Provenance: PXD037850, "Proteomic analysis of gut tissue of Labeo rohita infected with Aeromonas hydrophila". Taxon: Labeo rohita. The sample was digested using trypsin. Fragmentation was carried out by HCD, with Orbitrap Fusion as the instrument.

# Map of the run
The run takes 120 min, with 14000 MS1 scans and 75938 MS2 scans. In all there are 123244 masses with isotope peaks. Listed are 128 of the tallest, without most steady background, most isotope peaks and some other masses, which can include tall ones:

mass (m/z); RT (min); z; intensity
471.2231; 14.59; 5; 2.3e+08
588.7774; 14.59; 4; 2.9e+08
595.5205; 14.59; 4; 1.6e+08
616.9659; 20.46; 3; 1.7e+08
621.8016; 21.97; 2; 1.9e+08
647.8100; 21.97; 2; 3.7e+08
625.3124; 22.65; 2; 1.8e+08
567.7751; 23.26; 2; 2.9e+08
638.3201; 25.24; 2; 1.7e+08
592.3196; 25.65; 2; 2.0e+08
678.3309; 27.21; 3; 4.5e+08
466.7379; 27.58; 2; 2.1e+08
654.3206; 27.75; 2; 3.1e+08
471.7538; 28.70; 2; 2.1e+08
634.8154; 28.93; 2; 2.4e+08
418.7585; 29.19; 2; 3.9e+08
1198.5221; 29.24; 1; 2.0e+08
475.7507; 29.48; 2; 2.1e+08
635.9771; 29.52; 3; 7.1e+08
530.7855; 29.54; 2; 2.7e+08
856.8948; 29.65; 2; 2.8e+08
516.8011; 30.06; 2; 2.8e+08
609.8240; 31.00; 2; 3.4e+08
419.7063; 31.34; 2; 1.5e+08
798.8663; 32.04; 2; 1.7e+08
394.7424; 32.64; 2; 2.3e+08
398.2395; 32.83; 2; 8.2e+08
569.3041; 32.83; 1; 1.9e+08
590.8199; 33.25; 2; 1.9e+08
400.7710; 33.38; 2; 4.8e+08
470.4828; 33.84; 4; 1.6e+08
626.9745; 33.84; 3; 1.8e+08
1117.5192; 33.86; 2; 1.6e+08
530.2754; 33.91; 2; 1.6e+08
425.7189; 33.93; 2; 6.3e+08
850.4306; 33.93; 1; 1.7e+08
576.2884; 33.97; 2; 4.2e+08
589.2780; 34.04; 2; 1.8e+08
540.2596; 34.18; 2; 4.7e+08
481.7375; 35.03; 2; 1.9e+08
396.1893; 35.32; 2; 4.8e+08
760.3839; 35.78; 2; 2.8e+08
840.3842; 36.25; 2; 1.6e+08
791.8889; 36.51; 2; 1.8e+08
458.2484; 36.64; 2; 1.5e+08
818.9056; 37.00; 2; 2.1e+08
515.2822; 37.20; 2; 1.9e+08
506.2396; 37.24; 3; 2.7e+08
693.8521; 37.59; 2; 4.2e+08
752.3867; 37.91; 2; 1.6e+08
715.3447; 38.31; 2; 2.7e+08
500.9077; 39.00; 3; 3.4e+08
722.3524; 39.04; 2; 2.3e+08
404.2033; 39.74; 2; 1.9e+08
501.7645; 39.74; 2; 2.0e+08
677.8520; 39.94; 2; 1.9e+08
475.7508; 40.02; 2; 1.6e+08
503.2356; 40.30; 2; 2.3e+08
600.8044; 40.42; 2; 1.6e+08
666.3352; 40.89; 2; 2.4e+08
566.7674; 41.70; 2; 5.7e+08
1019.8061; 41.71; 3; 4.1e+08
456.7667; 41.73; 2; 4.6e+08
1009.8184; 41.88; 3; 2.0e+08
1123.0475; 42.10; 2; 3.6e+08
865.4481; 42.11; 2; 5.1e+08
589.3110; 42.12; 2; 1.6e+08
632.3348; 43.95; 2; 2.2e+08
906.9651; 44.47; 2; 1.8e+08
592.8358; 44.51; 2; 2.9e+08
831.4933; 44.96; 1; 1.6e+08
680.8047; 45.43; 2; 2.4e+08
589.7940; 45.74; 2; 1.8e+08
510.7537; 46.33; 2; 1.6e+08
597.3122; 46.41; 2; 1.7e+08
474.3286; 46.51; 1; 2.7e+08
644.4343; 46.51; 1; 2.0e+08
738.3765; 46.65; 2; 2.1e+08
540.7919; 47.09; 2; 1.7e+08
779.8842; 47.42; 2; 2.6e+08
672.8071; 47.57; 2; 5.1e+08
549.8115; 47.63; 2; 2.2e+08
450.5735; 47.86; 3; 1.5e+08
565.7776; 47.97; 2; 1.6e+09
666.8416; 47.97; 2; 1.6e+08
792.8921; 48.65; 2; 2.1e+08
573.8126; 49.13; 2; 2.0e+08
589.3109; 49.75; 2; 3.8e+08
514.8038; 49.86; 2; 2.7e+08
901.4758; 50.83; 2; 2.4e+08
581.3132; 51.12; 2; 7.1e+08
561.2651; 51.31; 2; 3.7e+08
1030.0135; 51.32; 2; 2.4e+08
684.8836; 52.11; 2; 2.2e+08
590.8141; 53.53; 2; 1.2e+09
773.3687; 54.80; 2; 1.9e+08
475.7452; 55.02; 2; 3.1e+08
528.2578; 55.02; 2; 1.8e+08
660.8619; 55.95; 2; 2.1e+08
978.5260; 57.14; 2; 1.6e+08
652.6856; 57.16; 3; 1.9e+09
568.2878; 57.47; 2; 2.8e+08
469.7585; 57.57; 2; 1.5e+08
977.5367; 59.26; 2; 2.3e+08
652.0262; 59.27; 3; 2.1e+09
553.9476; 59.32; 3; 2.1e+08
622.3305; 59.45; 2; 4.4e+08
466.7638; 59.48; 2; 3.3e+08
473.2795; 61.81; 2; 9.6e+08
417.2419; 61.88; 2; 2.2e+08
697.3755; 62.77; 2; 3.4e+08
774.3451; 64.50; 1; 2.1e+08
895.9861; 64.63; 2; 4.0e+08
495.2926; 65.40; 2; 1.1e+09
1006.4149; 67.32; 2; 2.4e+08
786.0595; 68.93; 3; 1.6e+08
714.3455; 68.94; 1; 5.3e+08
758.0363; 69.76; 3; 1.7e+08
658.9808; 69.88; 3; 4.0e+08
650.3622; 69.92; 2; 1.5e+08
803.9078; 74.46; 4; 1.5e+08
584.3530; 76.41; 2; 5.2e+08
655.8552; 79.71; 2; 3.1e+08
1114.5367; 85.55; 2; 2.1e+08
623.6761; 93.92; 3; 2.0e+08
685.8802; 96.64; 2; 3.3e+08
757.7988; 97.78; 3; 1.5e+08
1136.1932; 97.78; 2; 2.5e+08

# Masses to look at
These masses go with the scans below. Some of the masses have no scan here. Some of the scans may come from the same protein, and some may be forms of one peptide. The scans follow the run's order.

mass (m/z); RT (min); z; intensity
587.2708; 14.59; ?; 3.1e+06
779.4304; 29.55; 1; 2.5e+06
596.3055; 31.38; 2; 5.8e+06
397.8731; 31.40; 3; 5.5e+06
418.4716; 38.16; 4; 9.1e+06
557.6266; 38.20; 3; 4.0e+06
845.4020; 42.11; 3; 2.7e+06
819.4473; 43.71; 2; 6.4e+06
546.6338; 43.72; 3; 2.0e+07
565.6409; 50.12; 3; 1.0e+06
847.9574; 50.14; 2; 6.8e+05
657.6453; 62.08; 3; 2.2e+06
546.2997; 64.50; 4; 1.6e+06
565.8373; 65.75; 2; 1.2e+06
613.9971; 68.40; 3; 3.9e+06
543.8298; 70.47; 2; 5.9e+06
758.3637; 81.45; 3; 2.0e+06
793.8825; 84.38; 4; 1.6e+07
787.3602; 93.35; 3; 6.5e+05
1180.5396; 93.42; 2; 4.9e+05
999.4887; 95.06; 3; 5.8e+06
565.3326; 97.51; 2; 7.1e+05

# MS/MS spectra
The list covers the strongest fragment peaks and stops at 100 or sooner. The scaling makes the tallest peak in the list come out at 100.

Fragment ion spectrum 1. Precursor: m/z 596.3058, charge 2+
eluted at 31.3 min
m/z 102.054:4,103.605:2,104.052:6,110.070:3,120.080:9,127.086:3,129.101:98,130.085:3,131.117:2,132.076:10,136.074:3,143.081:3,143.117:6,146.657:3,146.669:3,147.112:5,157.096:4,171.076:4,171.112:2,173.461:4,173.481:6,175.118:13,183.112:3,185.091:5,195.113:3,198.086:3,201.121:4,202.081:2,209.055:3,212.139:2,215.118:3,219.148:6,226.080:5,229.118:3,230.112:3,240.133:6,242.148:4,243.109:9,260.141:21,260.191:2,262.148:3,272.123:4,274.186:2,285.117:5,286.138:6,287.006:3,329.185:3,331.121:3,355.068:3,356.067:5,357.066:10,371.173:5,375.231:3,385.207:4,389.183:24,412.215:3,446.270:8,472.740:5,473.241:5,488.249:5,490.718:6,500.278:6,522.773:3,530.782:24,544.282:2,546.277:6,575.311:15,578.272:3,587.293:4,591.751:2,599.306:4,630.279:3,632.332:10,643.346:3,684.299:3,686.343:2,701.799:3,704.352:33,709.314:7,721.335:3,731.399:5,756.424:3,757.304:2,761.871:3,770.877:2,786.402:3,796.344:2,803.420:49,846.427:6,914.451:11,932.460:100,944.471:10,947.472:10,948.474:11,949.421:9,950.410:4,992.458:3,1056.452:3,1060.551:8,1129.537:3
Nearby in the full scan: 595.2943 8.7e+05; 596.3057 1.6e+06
Best candidate: MKEVEEAISR (99%)
Assignments: 102.05 Imm-E, 104.05 Imm-M, 175.12 y1, 183.11 int. IS-H2O, 201.12 int. IS, 229.12 int. EV, 260.14 b2, 262.15 y2, 371.17 b3-H2O, 375.23 y3, 389.18 b3, 446.27 y4, 488.25 b4, 530.78 y9 2+, 575.31 y5, 587.29 parent-H2O 2+, 686.34 y6-H2O, 704.35 y6, 803.42 y7, 914.45 y8-H2O, 932.46 y8, 1060.55 y9

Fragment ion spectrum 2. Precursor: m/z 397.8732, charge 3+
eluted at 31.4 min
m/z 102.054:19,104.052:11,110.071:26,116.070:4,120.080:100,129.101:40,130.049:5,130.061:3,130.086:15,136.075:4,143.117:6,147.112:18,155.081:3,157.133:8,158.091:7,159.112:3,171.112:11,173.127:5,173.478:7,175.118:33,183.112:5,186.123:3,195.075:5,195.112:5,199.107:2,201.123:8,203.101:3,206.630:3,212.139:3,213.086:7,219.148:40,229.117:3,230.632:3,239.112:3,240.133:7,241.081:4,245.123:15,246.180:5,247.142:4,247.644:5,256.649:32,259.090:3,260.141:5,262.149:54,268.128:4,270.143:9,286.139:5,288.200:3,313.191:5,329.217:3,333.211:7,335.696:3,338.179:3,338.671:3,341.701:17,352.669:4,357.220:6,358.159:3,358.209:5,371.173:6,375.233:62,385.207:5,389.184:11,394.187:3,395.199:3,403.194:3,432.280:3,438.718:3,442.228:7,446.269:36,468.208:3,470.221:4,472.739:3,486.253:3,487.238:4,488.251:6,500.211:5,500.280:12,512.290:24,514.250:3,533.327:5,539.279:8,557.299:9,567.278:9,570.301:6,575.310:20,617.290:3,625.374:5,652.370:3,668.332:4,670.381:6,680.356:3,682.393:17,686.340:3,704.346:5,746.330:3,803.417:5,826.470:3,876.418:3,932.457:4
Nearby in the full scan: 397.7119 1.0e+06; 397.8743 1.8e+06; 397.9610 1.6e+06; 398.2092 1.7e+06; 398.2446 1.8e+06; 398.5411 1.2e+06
Same neutral mass as scan 1, in a different charge state and at about the same time. The peaks in common include that scan's y1, y2, y3, y4, y5, y6, y7 and y8.
Best candidate: MKEVEEAISR (99%)
Assignments: 102.05 Imm-E, 104.05 Imm-M, 158.09 y1-NH3, 175.12 y1, 245.12 y2-NH3, 260.14 b2, 262.15 y2, 357.22 y3-H2O, 358.16 int. EVE, 358.21 y3-NH3, 371.17 b3-H2O, 375.23 y3, 389.18 b3, 446.27 y4, 486.25 int. KEVE, 488.25 b4, 557.30 y5-H2O, 575.31 y5, 617.29 b5, 686.34 y6-H2O, 704.35 y6, 746.33 b6, 803.42 y7, 932.46 y8

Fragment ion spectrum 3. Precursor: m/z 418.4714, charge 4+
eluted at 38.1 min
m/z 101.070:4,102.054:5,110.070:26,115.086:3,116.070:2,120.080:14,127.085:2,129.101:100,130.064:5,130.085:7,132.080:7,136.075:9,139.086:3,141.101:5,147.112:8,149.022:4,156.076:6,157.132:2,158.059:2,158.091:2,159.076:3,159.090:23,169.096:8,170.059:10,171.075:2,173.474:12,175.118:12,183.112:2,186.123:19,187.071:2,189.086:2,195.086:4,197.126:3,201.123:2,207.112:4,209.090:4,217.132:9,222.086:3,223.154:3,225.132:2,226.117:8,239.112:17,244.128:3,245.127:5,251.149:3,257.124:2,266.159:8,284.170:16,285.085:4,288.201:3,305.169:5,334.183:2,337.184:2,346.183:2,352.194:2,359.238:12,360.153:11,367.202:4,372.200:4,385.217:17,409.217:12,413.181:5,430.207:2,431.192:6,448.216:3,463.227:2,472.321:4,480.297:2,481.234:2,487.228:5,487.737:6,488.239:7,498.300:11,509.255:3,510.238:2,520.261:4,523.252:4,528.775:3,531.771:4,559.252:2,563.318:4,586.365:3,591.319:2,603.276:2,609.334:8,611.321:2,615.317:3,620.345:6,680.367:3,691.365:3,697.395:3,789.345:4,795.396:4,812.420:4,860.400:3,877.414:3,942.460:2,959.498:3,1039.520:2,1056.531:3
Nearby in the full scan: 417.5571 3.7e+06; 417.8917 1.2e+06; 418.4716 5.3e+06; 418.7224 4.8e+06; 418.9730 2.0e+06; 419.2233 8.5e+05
Best candidate: GKWDKPFDAQLTHK (99%)
Assignments: 101.07 Imm-Q, 110.07 Imm-H, 120.08 Imm-F, 129.10 y1-H2O, 130.09 y1-NH3, 147.11 y1, 159.09 Imm-W, 169.10 b2-NH3, 186.12 b2, 266.16 y2-H2O, 284.17 y2, 305.17 y5-NH3 2+, 334.18 int. LTH-H2O, 352.19 int. LTH, 360.15 int. PFD, 367.20 y3-H2O, 372.20 b3, 385.22 y3, 430.21 int. KWD, 431.19 int. PFDA, 487.23 b4, 487.74 b8 2+, 488.24 b8 2+ iso1, 498.30 y4, 520.26 y9-NH3 2+, 523.25 b9 2+, 528.78 y9 2+, 609.33 y5-NH3, 615.32 b5, 680.37 y6-NH3, 697.40 y6, 795.40 y7-NH3, 812.42 y7, 942.46 y8-NH3, 1039.52 y9-NH3

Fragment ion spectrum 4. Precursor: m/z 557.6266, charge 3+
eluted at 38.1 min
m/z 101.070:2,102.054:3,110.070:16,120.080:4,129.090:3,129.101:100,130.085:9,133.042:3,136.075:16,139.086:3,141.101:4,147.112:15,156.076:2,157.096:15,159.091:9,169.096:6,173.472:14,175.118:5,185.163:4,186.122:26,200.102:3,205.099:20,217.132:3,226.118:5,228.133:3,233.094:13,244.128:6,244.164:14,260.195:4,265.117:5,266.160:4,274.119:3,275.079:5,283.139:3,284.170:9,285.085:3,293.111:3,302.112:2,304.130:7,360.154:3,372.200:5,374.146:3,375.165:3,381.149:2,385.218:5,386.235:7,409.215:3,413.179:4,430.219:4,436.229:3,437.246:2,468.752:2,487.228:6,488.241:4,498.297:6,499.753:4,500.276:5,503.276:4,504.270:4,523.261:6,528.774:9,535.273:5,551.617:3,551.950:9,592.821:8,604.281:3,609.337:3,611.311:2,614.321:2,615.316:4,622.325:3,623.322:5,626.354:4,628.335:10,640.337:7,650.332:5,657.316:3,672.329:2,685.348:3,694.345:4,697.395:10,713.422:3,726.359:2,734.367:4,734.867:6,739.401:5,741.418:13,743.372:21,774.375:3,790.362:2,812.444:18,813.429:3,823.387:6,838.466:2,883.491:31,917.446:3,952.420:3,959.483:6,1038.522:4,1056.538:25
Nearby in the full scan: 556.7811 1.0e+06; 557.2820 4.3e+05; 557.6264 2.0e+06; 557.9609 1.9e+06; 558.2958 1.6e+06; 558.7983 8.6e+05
The same neutral mass as scan 3, in a different charge state and at about the same time. The peaks in common include that scan's b5, b9 2+, y1, y2, y3, y4, y6 and y9 2+.
Best candidate: GKWDKPFDAQLTHK (99%)
Assignments: 101.07 Imm-Q, 110.07 Imm-H, 120.08 Imm-F, 129.10 y1-H2O, 130.09 y1-NH3, 147.11 y1, 159.09 Imm-W, 169.10 b2-NH3, 186.12 b2, 266.16 y2-H2O, 284.17 y2, 360.15 int. PFD, 372.20 b3, 385.22 y3, 430.22 b7 2+, 487.23 b4, 498.30 y4, 523.26 b9 2+, 528.77 y9 2+, 551.62 parent-H2O 3+, 551.95 parent-NH3 3+, 592.82 y10 2+, 609.34 y5-NH3, 615.32 b5, 626.35 y5, 650.33 y11 2+, 672.33 int. PFDAQL, 685.35 b12-H2O 2+, 694.35 b12 2+, 697.40 y6, 734.37 y12-H2O 2+, 734.87 y12-NH3 2+, 743.37 y12 2+, 959.48 y8, 1038.52 y9-H2O, 1056.54 y9

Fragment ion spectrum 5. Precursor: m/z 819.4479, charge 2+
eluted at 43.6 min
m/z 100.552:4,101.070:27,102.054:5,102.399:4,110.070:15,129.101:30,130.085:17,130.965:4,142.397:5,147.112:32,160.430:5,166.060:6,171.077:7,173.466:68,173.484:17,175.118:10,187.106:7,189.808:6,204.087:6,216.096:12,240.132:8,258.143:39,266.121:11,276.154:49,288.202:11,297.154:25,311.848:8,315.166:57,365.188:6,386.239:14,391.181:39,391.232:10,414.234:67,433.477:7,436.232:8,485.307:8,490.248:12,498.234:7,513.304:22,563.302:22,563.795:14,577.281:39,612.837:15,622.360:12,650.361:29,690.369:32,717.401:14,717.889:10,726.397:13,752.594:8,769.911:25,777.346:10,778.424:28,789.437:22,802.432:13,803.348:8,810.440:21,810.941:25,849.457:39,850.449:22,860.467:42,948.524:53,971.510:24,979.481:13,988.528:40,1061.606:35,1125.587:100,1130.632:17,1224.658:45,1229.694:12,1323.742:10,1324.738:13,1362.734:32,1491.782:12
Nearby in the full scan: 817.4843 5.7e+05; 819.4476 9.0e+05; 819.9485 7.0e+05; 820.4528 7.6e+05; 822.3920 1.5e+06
Best candidate: VSQVVHQAVLSVDEK (99%)
Assignments: 101.07 Imm-Q, 102.05 Imm-E, 110.07 Imm-H, 129.10 y1-H2O, 130.09 y1-NH3, 147.11 y1, 187.11 b2, 216.10 int. SQ, 258.14 y2-H2O, 276.15 y2, 297.15 b3-H2O, 315.17 b3, 386.24 a4, 391.18 y3, 414.23 b4, 436.23 int. VHQA, 485.31 a5, 490.25 y4, 513.30 b5, 563.30 y10 2+, 577.28 y5, 612.84 y11 2+, 650.36 b6, 690.37 y6, 717.40 y13-H2O 2+, 717.89 y13-NH3 2+, 726.40 y13 2+, 769.91 y14 2+, 778.42 b7, 789.44 y7, 810.44 parent-H2O 2+, 810.94 parent-NH3 2+, 849.46 b8, 860.47 y8, 948.52 b9, 971.51 y9-NH3, 988.53 y9, 1061.61 b10, 1125.59 y10, 1130.63 b11-H2O, 1224.66 y11, 1229.69 b12-H2O, 1323.74 y12, 1324.74 y12 iso1, 1362.73 b13, 1491.78 b14

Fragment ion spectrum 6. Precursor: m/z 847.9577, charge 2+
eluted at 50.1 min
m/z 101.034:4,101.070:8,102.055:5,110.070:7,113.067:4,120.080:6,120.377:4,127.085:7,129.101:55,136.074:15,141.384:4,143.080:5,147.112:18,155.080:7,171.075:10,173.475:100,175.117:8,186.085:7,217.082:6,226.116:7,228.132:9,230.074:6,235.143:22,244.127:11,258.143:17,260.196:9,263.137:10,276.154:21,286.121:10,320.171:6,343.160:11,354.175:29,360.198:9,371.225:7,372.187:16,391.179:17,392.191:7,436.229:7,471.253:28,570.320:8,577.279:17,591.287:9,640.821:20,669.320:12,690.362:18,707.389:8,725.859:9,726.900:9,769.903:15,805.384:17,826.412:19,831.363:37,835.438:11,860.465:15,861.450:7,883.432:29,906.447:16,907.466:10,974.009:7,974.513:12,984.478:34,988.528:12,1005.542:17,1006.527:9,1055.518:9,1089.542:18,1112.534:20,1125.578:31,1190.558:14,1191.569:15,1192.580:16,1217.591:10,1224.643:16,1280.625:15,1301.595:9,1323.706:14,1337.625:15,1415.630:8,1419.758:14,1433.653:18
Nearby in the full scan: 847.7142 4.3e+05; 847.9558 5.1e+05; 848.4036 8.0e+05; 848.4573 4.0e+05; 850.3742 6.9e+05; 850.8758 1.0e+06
Against scan 5, the neutral mass is about 57.02 Da heavier. Recurring here: that scan's y3, y5, y6, y8, y9, y10, y11 and y14 2+. Shifted by that mass: scan 5's b2 to 244.13, b3 to 372.19, b4 to 471.25, b5 to 570.32, b6 to 707.39.
Best candidate: (+57.02)-VSQVVHQAVLSVDEK (85%)
Assignments: 101.07 Imm-Q, 102.06 Imm-E, 110.07 Imm-H, 129.10 a1, 147.11 y1, 226.12 b2-H2O, 244.13 b2, 258.14 y2-H2O, 276.15 y2, 354.18 b3-H2O, 371.23 int. AVLS, 372.19 b3, 391.18 y3, 436.23 int. VHQA, 471.25 b4, 570.32 b5, 577.28 y5, 690.36 y6, 707.39 b6, 769.90 y14 2+, 835.44 b7, 860.47 y8, 988.53 y9, 1005.54 b9, 1125.58 y10, 1224.64 y11, 1323.71 y12, 1419.76 b13

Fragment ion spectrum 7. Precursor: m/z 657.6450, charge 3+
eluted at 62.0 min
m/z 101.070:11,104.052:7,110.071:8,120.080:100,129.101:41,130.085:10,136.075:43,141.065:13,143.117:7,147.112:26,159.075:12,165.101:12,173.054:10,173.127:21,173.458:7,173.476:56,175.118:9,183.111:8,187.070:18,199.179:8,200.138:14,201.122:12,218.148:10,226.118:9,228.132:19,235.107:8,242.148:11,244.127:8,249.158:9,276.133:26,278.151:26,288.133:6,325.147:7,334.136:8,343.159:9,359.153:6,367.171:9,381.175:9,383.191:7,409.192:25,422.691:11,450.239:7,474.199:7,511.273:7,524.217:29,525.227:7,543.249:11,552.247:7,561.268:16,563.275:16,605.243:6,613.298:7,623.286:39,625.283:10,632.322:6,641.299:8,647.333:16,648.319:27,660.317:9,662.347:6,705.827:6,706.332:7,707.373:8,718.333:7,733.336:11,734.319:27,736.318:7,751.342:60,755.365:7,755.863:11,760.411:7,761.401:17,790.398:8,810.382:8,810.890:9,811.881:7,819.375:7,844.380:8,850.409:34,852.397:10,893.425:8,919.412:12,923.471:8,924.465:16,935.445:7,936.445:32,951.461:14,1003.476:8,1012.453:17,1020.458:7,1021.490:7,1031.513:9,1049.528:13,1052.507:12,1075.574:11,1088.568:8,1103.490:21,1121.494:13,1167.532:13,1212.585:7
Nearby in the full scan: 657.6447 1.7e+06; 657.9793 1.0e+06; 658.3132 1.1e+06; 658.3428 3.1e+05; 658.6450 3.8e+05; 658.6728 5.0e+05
Best candidate: ADFQVDKDTTVQVDMMK (99%)
Assignments: 101.07 Imm-Q, 104.05 Imm-M, 120.08 Imm-F, 129.10 y1-H2O, 130.09 y1-NH3, 147.11 y1, 159.08 a2, 173.13 int. TV-CO, 183.11 int. TV-H2O, 187.07 b2, 200.14 int. QV-CO, 201.12 int. TV, 228.13 int. QV, 244.13 int. DK, 276.13 int. FQ, 278.15 y2, 334.14 b3, 343.16 int. QVD, 359.15 int. DKD, 367.17 y6-H2O 2+, 409.19 y3, 474.20 int. QVDM, 524.22 y4, 543.25 b5-H2O, 552.25 b10-H2O 2+, 561.27 b5, 623.29 y5, 648.32 y11 2+, 705.83 y12 2+, 706.33 y12 2+ iso1, 733.34 y6-H2O, 734.32 y6-NH3, 751.34 y6, 755.37 y13 2+, 755.86 y13 2+ iso1, 810.38 y14-H2O 2+, 810.89 y14-H2O 2+ iso1, 850.41 y7, 919.41 b8, 951.46 y8, 1020.46 b9, 1052.51 y9, 1103.49 b10-H2O, 1121.49 b10, 1167.53 y10

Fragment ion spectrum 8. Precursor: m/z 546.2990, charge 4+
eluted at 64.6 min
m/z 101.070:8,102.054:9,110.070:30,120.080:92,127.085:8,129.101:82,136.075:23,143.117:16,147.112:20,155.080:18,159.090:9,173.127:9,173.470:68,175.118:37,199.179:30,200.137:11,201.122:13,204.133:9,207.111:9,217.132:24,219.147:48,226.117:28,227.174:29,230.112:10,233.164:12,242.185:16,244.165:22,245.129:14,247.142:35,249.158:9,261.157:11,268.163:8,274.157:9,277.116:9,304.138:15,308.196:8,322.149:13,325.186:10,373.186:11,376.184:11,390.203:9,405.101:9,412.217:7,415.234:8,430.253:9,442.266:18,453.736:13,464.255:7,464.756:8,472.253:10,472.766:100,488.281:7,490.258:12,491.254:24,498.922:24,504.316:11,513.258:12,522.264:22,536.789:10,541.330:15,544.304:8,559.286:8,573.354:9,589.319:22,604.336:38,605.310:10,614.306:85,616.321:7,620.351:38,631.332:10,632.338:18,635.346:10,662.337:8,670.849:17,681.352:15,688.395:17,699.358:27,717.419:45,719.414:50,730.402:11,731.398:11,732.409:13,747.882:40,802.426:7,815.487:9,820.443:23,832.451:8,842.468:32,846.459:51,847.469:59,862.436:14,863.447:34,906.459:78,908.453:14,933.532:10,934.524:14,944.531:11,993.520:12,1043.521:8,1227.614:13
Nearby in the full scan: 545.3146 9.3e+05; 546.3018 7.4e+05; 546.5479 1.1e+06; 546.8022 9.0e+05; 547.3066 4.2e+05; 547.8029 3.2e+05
Best candidate: VDKVVFPGLPSHPQYELTR (99%)
Assignments: 101.07 Imm-Q, 102.05 Imm-E, 110.07 Imm-H, 120.08 Imm-F, 136.08 Imm-Y, 175.12 y1, 268.16 int. PGL, 304.14 int. PSH-H2O, 322.15 int. PSH, 325.19 b3-H2O, 415.23 int. FPGL, 442.27 b4, 453.74 y7 2+, 498.92 y13 3+, 513.26 y8-H2O 2+, 522.26 y8 2+, 541.33 b5, 605.31 y10-H2O 2+, 614.31 y10 2+, 662.34 y11-NH3 2+, 670.85 y11 2+, 681.35 y5, 688.40 b6, 699.36 y12 2+, 747.88 y13 2+, 842.47 b8, 862.44 y15-NH3 2+, 906.46 y7, 1043.52 y8, 1227.61 y10
Another precursor seems to contribute: VFELLTNTR, 2+, precursor 546.81. Ions: 247.14 b2, 376.18 b3, 491.25 y4, 604.34 y5, 717.42 y6, 846.46 y7

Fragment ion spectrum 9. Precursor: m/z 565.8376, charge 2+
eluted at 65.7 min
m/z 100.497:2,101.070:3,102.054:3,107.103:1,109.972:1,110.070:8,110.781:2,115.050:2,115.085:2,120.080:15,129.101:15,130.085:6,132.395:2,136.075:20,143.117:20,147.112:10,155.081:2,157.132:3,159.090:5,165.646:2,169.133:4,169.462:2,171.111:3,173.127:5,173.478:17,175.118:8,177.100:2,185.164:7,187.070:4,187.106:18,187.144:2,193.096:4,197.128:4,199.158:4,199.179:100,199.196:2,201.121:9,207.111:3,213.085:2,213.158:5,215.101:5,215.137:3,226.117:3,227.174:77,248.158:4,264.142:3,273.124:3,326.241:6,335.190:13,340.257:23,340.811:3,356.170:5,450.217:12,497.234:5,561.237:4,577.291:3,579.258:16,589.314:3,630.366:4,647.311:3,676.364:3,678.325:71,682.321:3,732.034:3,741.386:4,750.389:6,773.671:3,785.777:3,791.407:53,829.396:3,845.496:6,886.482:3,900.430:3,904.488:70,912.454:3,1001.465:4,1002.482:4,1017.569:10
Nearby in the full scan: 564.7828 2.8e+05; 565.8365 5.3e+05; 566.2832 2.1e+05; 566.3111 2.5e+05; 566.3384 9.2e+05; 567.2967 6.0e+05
Best candidate: LLLIVEDSTK (99%)
Assignments: 102.05 Imm-E, 129.10 y1-H2O, 130.09 y1-NH3, 147.11 y1, 185.16 int. IV-CO, 199.18 a2, 213.16 int. IV, 227.17 b2, 248.16 y2, 326.24 int. LIV, 335.19 y3, 340.26 b3, 450.22 y4, 579.26 y5, 678.33 y6, 791.41 y7, 886.48 y8-H2O, 904.49 y8, 1017.57 y9

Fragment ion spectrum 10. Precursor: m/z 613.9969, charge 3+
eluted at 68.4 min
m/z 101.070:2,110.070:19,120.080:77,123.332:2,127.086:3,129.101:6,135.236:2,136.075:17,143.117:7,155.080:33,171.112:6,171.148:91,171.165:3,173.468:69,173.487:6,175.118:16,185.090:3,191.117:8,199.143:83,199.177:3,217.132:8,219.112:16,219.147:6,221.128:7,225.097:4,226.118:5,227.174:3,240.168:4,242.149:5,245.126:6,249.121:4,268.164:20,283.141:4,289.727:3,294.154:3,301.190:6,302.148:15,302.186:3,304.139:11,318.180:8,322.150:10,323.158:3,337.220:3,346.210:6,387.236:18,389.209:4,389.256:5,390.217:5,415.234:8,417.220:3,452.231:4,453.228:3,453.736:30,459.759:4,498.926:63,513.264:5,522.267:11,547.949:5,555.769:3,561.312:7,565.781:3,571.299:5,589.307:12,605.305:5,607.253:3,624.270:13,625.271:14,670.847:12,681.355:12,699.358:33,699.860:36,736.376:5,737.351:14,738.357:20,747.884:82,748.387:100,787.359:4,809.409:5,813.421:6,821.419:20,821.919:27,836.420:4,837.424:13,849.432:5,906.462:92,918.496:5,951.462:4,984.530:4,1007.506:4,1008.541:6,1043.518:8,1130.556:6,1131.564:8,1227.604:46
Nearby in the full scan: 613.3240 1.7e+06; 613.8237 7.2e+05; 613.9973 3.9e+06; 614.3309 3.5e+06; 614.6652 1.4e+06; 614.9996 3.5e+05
Compared with scan 8, the neutral mass is about 342.20 Da lighter. Shared peaks include that scan's y7 2+, y8, y8 2+, y10, y11 2+, y12 2+, y13 2+ and y13 3+.
Best candidate: VVFPGLPSHPQYELTR (99%)
Assignments: 101.07 Imm-Q, 110.07 Imm-H, 120.08 Imm-F, 127.09 int. PG-CO, 136.08 Imm-Y, 143.12 int. GL-CO, 155.08 int. PG, 171.11 int. GL, 171.15 a2, 175.12 y1, 185.09 int. PS, 199.14 b2, 217.13 int. FP-CO, 225.10 int. SH, 226.12 int. PQ, 245.13 int. FP, 268.16 int. PGL, 302.15 int. FPG, 304.14 int. PSH-H2O, 322.15 int. PSH, 346.21 b3, 415.23 int. FPGL, 453.74 y7 2+, 498.93 y13 3+, 513.26 y8-H2O 2+, 522.27 y8 2+, 547.95 y14 3+, 565.78 y9 2+, 589.31 int. PGLPSH, 605.31 y10-H2O 2+, 670.85 y11 2+, 681.36 y5, 699.36 y12 2+, 699.86 y12 2+ iso1, 747.88 y13 2+, 748.39 y13 2+ iso1, 809.41 y6, 821.42 y14 2+, 821.92 y14 2+ iso1, 906.46 y7, 1043.52 y8, 1130.56 y9, 1131.56 y9 iso1, 1227.60 y10

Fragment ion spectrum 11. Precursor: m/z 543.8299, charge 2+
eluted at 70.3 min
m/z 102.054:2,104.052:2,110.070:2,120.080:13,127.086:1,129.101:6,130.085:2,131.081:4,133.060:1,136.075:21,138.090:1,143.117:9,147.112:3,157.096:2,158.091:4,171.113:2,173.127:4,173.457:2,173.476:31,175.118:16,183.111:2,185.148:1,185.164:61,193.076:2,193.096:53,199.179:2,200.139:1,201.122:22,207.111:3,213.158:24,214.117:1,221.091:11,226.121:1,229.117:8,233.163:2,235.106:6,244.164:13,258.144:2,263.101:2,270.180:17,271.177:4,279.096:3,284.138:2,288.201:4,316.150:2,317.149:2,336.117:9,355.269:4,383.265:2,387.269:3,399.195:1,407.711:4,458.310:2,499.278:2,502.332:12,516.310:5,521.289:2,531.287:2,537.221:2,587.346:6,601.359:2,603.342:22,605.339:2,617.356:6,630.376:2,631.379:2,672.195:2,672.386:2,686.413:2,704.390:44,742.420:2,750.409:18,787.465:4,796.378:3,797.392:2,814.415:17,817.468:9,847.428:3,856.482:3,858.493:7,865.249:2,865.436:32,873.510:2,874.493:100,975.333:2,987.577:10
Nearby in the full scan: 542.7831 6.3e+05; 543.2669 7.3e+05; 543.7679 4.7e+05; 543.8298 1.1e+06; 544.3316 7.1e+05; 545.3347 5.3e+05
Best candidate: VLGISDTLIR (99%)
Assignments: 143.12 int. LG-CO, 158.09 y1-NH3, 171.11 int. LG, 173.13 int. IS-CO, 175.12 y1, 183.11 int. IS-H2O, 185.16 a2, 201.12 int. IS, 213.16 b2, 258.14 int. GIS, 270.18 b3, 271.18 y2-NH3, 288.20 y2, 316.15 int. ISD, 355.27 a4, 383.27 b4, 502.33 y4, 617.36 y5, 704.39 y6, 817.47 y7, 856.48 y8-H2O, 874.49 y8, 987.58 y9

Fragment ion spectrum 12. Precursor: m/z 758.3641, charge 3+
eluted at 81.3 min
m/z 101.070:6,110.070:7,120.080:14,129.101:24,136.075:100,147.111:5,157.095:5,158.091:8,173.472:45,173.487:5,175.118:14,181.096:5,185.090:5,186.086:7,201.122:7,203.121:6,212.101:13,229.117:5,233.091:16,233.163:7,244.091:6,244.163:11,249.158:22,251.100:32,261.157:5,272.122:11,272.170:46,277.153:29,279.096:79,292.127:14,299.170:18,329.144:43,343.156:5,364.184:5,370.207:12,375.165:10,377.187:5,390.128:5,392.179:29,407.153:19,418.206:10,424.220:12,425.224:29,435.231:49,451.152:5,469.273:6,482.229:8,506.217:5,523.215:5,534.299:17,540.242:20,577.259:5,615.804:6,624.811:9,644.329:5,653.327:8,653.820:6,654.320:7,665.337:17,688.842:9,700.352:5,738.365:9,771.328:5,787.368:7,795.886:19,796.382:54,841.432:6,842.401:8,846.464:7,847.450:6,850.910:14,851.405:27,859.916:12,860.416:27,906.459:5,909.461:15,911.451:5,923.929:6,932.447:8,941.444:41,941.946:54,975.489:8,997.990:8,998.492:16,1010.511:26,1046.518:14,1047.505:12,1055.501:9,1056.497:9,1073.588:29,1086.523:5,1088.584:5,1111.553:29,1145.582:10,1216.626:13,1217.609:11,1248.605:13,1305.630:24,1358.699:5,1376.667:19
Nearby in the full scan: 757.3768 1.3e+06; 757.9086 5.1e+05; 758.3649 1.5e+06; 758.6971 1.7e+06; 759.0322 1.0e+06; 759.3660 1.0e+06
Best candidate: YDIYQDVAGHTTIMMVPYR (99%)
Assignments: 101.07 Imm-Q, 110.07 Imm-H, 136.08 Imm-Y, 158.09 y1-NH3, 175.12 y1, 201.12 int. DI-CO, 229.12 int. DI, 244.09 int. QD, 249.16 int. IY-CO, 251.10 a2, 277.15 int. IY, 279.10 b2, 292.13 int. YQ, 343.16 int. QDV, 364.18 a3, 392.18 b3, 407.15 int. YQD, 418.21 y3-NH3, 435.23 y3, 506.22 int. YQDV, 534.30 y4, 615.80 y10-H2O 2+, 624.81 y10 2+, 653.33 y11 2+, 665.34 y5, 688.84 y12 2+, 738.37 y13 2+, 787.37 y14-NH3 2+, 795.89 y14 2+, 796.38 y6, 850.91 y15-H2O 2+, 851.41 y15-NH3 2+, 859.92 y15 2+, 909.46 y7, 932.45 y16-H2O 2+, 941.44 y16 2+, 941.95 y16 2+ iso1, 997.99 y17 2+, 998.49 y17 2+ iso1, 1010.51 y8, 1055.50 y18 2+, 1111.55 y9, 1248.61 y10, 1305.63 y11, 1376.67 y12

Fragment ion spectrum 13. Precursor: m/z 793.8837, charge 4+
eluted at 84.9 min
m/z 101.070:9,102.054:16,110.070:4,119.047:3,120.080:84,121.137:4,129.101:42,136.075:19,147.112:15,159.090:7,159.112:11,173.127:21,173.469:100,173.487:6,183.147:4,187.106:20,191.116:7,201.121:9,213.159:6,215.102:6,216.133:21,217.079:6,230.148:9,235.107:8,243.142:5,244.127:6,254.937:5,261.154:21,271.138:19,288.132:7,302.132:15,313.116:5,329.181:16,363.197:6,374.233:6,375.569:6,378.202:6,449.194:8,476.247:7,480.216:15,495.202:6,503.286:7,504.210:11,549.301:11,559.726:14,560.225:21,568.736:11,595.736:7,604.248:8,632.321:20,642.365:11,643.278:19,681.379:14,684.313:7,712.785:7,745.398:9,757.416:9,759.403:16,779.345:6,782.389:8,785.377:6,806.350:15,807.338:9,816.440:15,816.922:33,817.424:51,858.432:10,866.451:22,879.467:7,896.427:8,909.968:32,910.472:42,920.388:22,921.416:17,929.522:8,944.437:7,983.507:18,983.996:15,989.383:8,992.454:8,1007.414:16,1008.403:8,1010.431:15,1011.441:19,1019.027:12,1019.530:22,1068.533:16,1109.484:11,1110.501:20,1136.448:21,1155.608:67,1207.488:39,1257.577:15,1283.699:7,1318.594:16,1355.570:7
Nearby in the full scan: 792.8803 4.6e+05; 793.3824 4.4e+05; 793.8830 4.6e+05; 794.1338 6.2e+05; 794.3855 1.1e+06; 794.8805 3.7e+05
Best candidate: DVQHYYNSEAFSVDFSKPEIAIEEINK (99%)
Assignments: 101.07 Imm-Q, 102.05 Imm-E, 110.07 Imm-H, 120.08 Imm-F, 129.10 y1-H2O, 136.08 Imm-Y, 147.11 y1, 187.11 a2, 215.10 b2, 216.13 int. SK, 217.08 int. SE, 235.11 int. FS, 243.14 y4-H2O 2+, 244.13 y2-NH3, 261.15 y2, 302.13 int. SVD, 363.20 int. FSK, 374.23 y3, 480.22 b4, 495.20 b8-H2O 2+, 503.29 y4, 504.21 b8 2+, 559.73 b9-H2O 2+, 560.23 b9-NH3 2+, 568.74 b9 2+, 595.74 b10-NH3 2+, 604.25 b10 2+, 632.32 y5, 642.37 y11 2+, 643.28 b5, 712.79 b12-NH3 2+, 745.40 y6, 759.40 y13 2+, 806.35 b6, 816.44 y7, 816.92 y14 2+, 817.42 y14 2+ iso1, 866.45 y15 2+, 909.97 y16 2+, 910.47 y16 2+ iso1, 920.39 b7, 929.52 y8, 983.51 y17 2+, 989.38 b8-H2O, 1007.41 b8, 1019.03 y18 2+, 1019.53 y18 2+ iso1, 1136.45 b9, 1155.61 y10, 1207.49 b10, 1283.70 y11
Another precursor seems to contribute: SIQFVDWC(+57.02)PTGFK, 2+, precursor 792.88. Ions: 201.12 b2, 329.18 b3, 476.25 b4, 549.30 y5, 1010.43 y8

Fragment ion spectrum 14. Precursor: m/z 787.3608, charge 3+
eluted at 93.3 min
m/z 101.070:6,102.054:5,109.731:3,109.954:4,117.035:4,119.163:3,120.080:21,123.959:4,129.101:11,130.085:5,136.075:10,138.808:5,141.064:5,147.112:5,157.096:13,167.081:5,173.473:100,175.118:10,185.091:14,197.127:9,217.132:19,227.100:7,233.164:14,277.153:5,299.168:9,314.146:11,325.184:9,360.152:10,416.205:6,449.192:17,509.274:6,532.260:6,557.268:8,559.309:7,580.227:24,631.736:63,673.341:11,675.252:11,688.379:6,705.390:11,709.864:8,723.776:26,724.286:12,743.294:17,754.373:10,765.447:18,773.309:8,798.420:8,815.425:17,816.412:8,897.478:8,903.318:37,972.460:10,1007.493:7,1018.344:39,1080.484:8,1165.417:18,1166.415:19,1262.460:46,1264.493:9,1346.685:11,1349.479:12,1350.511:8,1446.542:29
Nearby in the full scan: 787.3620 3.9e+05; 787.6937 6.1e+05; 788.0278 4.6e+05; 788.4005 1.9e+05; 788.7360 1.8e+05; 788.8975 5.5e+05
Best candidate: FLQNALGAVPSPFDC(+57.02)YMC(+57.02)NR (99%)
Assignments: 101.07 Imm-Q, 120.08 Imm-F, 136.08 Imm-Y, 157.10 int. PS-CO, 167.08 int. PS-H2O, 175.12 y1, 185.09 int. PS, 197.13 int. VP, 233.16 a2, 299.17 int. NAL, 314.15 int. QNA, 325.18 int. GAVP, 360.15 int. PFD, 449.19 y3, 557.27 b5-NH3, 580.23 y4, 631.74 y9 2+, 675.25 y10 2+, 723.78 y11 2+, 743.29 y5, 773.31 y12 2+, 815.43 b8, 897.48 b9-NH3, 903.32 y6, 1018.34 y7, 1165.42 y8, 1166.42 y8 iso1, 1262.46 y9, 1349.48 y10, 1446.54 y11

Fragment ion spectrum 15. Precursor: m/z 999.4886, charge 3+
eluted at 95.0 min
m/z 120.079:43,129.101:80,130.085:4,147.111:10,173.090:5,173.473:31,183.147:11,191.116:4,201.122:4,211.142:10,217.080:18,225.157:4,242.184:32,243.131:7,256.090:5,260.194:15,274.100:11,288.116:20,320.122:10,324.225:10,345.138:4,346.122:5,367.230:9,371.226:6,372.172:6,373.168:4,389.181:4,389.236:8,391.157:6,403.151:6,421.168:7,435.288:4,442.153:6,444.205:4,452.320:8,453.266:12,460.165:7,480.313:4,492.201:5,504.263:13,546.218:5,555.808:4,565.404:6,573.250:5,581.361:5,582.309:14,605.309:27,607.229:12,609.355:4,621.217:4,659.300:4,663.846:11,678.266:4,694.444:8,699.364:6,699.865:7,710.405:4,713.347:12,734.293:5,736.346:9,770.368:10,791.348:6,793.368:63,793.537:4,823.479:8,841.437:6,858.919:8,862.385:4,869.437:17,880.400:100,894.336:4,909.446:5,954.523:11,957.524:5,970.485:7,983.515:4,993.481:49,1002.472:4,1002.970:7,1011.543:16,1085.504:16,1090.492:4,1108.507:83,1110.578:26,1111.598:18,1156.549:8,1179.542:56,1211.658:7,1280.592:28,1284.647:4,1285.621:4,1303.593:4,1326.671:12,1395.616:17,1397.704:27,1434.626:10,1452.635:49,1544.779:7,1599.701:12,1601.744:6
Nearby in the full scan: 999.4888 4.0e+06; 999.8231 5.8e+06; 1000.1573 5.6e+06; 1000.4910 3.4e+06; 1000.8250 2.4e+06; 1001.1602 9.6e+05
Best candidate: LKPILEEMGVTDAFGDTADLSGMTDELK (99%)
Assignments: 120.08 Imm-F, 129.10 y1-H2O, 130.09 y1-NH3, 147.11 y1, 173.09 int. TA, 183.15 int. PI-CO, 201.12 int. VT, 211.14 int. PI, 217.08 int. TD, 225.16 b2-NH3, 242.18 b2, 243.13 int. LE, 256.09 int. GDT-H2O, 260.19 y2, 274.10 int. GDT, 288.12 int. TDA, 320.12 int. FGD, 324.23 int. PIL, 345.14 int. GDTA, 346.12 int. TDE, 371.23 y3-H2O, 372.17 int. LEE, 373.17 int. GVTD, 389.18 int. MGVT, 389.24 y3, 391.16 int. DAFG, 421.17 int. FGDT, 435.29 b4-NH3, 452.32 b4, 453.27 int. PILE, 504.26 y4, 555.81 b10 2+, 565.40 b5, 582.31 int. PILEE, 605.31 y5, 663.85 b12 2+, 694.44 b6, 699.36 b13 2+, 699.87 b13 2+ iso1, 713.35 int. PILEEM, 736.35 y6, 791.35 y15-H2O 2+, 793.37 y7, 823.48 b7, 858.92 b16 2+, 862.39 y8-H2O, 880.40 y8, 909.45 b17 2+, 954.52 b8, 993.48 y9, 1002.47 b19 2+, 1002.97 b19 2+ iso1, 1011.54 b9, 1090.49 y10-H2O, 1108.51 y10, 1179.54 y11, 1211.66 b11, 1280.59 y12, 1326.67 b12, 1395.62 y13, 1434.63 y14-H2O, 1452.64 y14, 1544.78 b14, 1599.70 y15

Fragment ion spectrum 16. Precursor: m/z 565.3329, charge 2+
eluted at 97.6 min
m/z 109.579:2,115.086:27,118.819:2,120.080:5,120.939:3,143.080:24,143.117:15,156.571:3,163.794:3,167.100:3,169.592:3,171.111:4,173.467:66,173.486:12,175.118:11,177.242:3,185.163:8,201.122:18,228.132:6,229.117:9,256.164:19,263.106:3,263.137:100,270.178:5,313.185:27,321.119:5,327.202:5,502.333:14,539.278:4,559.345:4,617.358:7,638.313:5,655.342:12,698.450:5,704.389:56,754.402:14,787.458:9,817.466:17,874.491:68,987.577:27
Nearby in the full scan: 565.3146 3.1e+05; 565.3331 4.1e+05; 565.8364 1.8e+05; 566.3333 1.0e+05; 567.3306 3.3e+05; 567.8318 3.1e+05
Against scan 11, the neutral mass is about 43.01 Da heavier. Recurring here: scan 11's y1, y4, y5, y6, y7, y8 and y9. Shifted by that mass: that scan's b2 to 256.16, b3 to 313.19.
Best candidate: (+43.01)-VLGISDTLIR (85%)
Assignments: 115.09 a1, 143.08 b1, 143.12 int. LG-CO, 171.11 int. LG, 175.12 y1, 201.12 int. IS, 256.16 b2, 313.19 b3, 502.33 y4, 617.36 y5, 704.39 y6, 817.47 y7, 874.49 y8, 987.58 y9

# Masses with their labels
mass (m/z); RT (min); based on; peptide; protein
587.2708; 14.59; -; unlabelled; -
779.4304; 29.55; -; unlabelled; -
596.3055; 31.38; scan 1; MKEVEEAISR; Serpin domain-containing protein (A0ABQ8LPJ8)
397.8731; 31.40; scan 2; MKEVEEAISR; Serpin domain-containing protein (A0ABQ8LPJ8)
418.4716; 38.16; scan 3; GKWDKPFDAQLTHK; Serpin domain-containing protein (A0ABQ8LPJ8)
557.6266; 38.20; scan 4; GKWDKPFDAQLTHK; Serpin domain-containing protein (A0ABQ8LPJ8)
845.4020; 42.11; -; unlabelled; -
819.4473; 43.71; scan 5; VSQVVHQAVLSVDEK; Serpin domain-containing protein (A0ABQ8LPJ8)
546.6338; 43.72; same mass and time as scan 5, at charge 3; VSQVVHQAVLSVDEK; Serpin domain-containing protein (A0ABQ8LPJ8)
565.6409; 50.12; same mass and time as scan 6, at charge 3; (+57.02)-VSQVVHQAVLSVDEK; Serpin domain-containing protein (A0ABQ8LPJ8)
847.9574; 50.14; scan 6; (+57.02)-VSQVVHQAVLSVDEK; Serpin domain-containing protein (A0ABQ8LPJ8)
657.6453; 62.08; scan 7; ADFQVDKDTTVQVDMMK; Serpin domain-containing protein (A0ABQ8LPJ8)
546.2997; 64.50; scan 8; VDKVVFPGLPSHPQYELTR; Cystathionine gamma-lyase (A0A498LRK7)
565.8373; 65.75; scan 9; LLLIVEDSTK; Serpin domain-containing protein (A0ABQ8LPJ8)
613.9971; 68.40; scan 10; VVFPGLPSHPQYELTR; Cystathionine gamma-lyase (A0A498LRK7)
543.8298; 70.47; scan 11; VLGISDTLIR; Cystathionine gamma-lyase (A0A498LRK7)
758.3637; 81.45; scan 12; YDIYQDVAGHTTIMMVPYR; Serpin domain-containing protein (A0ABQ8LPJ8)
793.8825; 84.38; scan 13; DVQHYYNSEAFSVDFSKPEIAIEEINK; Serpin domain-containing protein (A0ABQ8LPJ8)
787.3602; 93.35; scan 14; FLQNALGAVPSPFDC(+57.02)YMC(+57.02)NR; Cystathionine gamma-lyase (A0A498LRK7)
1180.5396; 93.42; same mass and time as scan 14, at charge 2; FLQNALGAVPSPFDC(+57.02)YMC(+57.02)NR; Cystathionine gamma-lyase (A0A498LRK7)
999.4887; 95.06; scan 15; LKPILEEMGVTDAFGDTADLSGMTDELK; Serpin domain-containing protein (A0ABQ8LPJ8)
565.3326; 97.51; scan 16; (+43.01)-VLGISDTLIR; Cystathionine gamma-lyase (A0A498LRK7)

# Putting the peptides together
- Scans 1, 2, 3, 4, 5, 6, 7, 9, 12, 13 and 15: 8 peptides of Serpin domain-containing protein (H4Q32_014542, A0ABQ8LPJ8). These scans cover residues 186-212, 245-275, 280-298, 313-322, 352-379, 382-396 and 424-433 of its 446 residues.
- Scans 8, 10, 11, 14 and 16: 4 peptides of Cystathionine gamma-lyase (ROHU_011681, A0A498LRK7). These scans cover residues 810-829, 858-876 and 938-947 of its 1387 residues.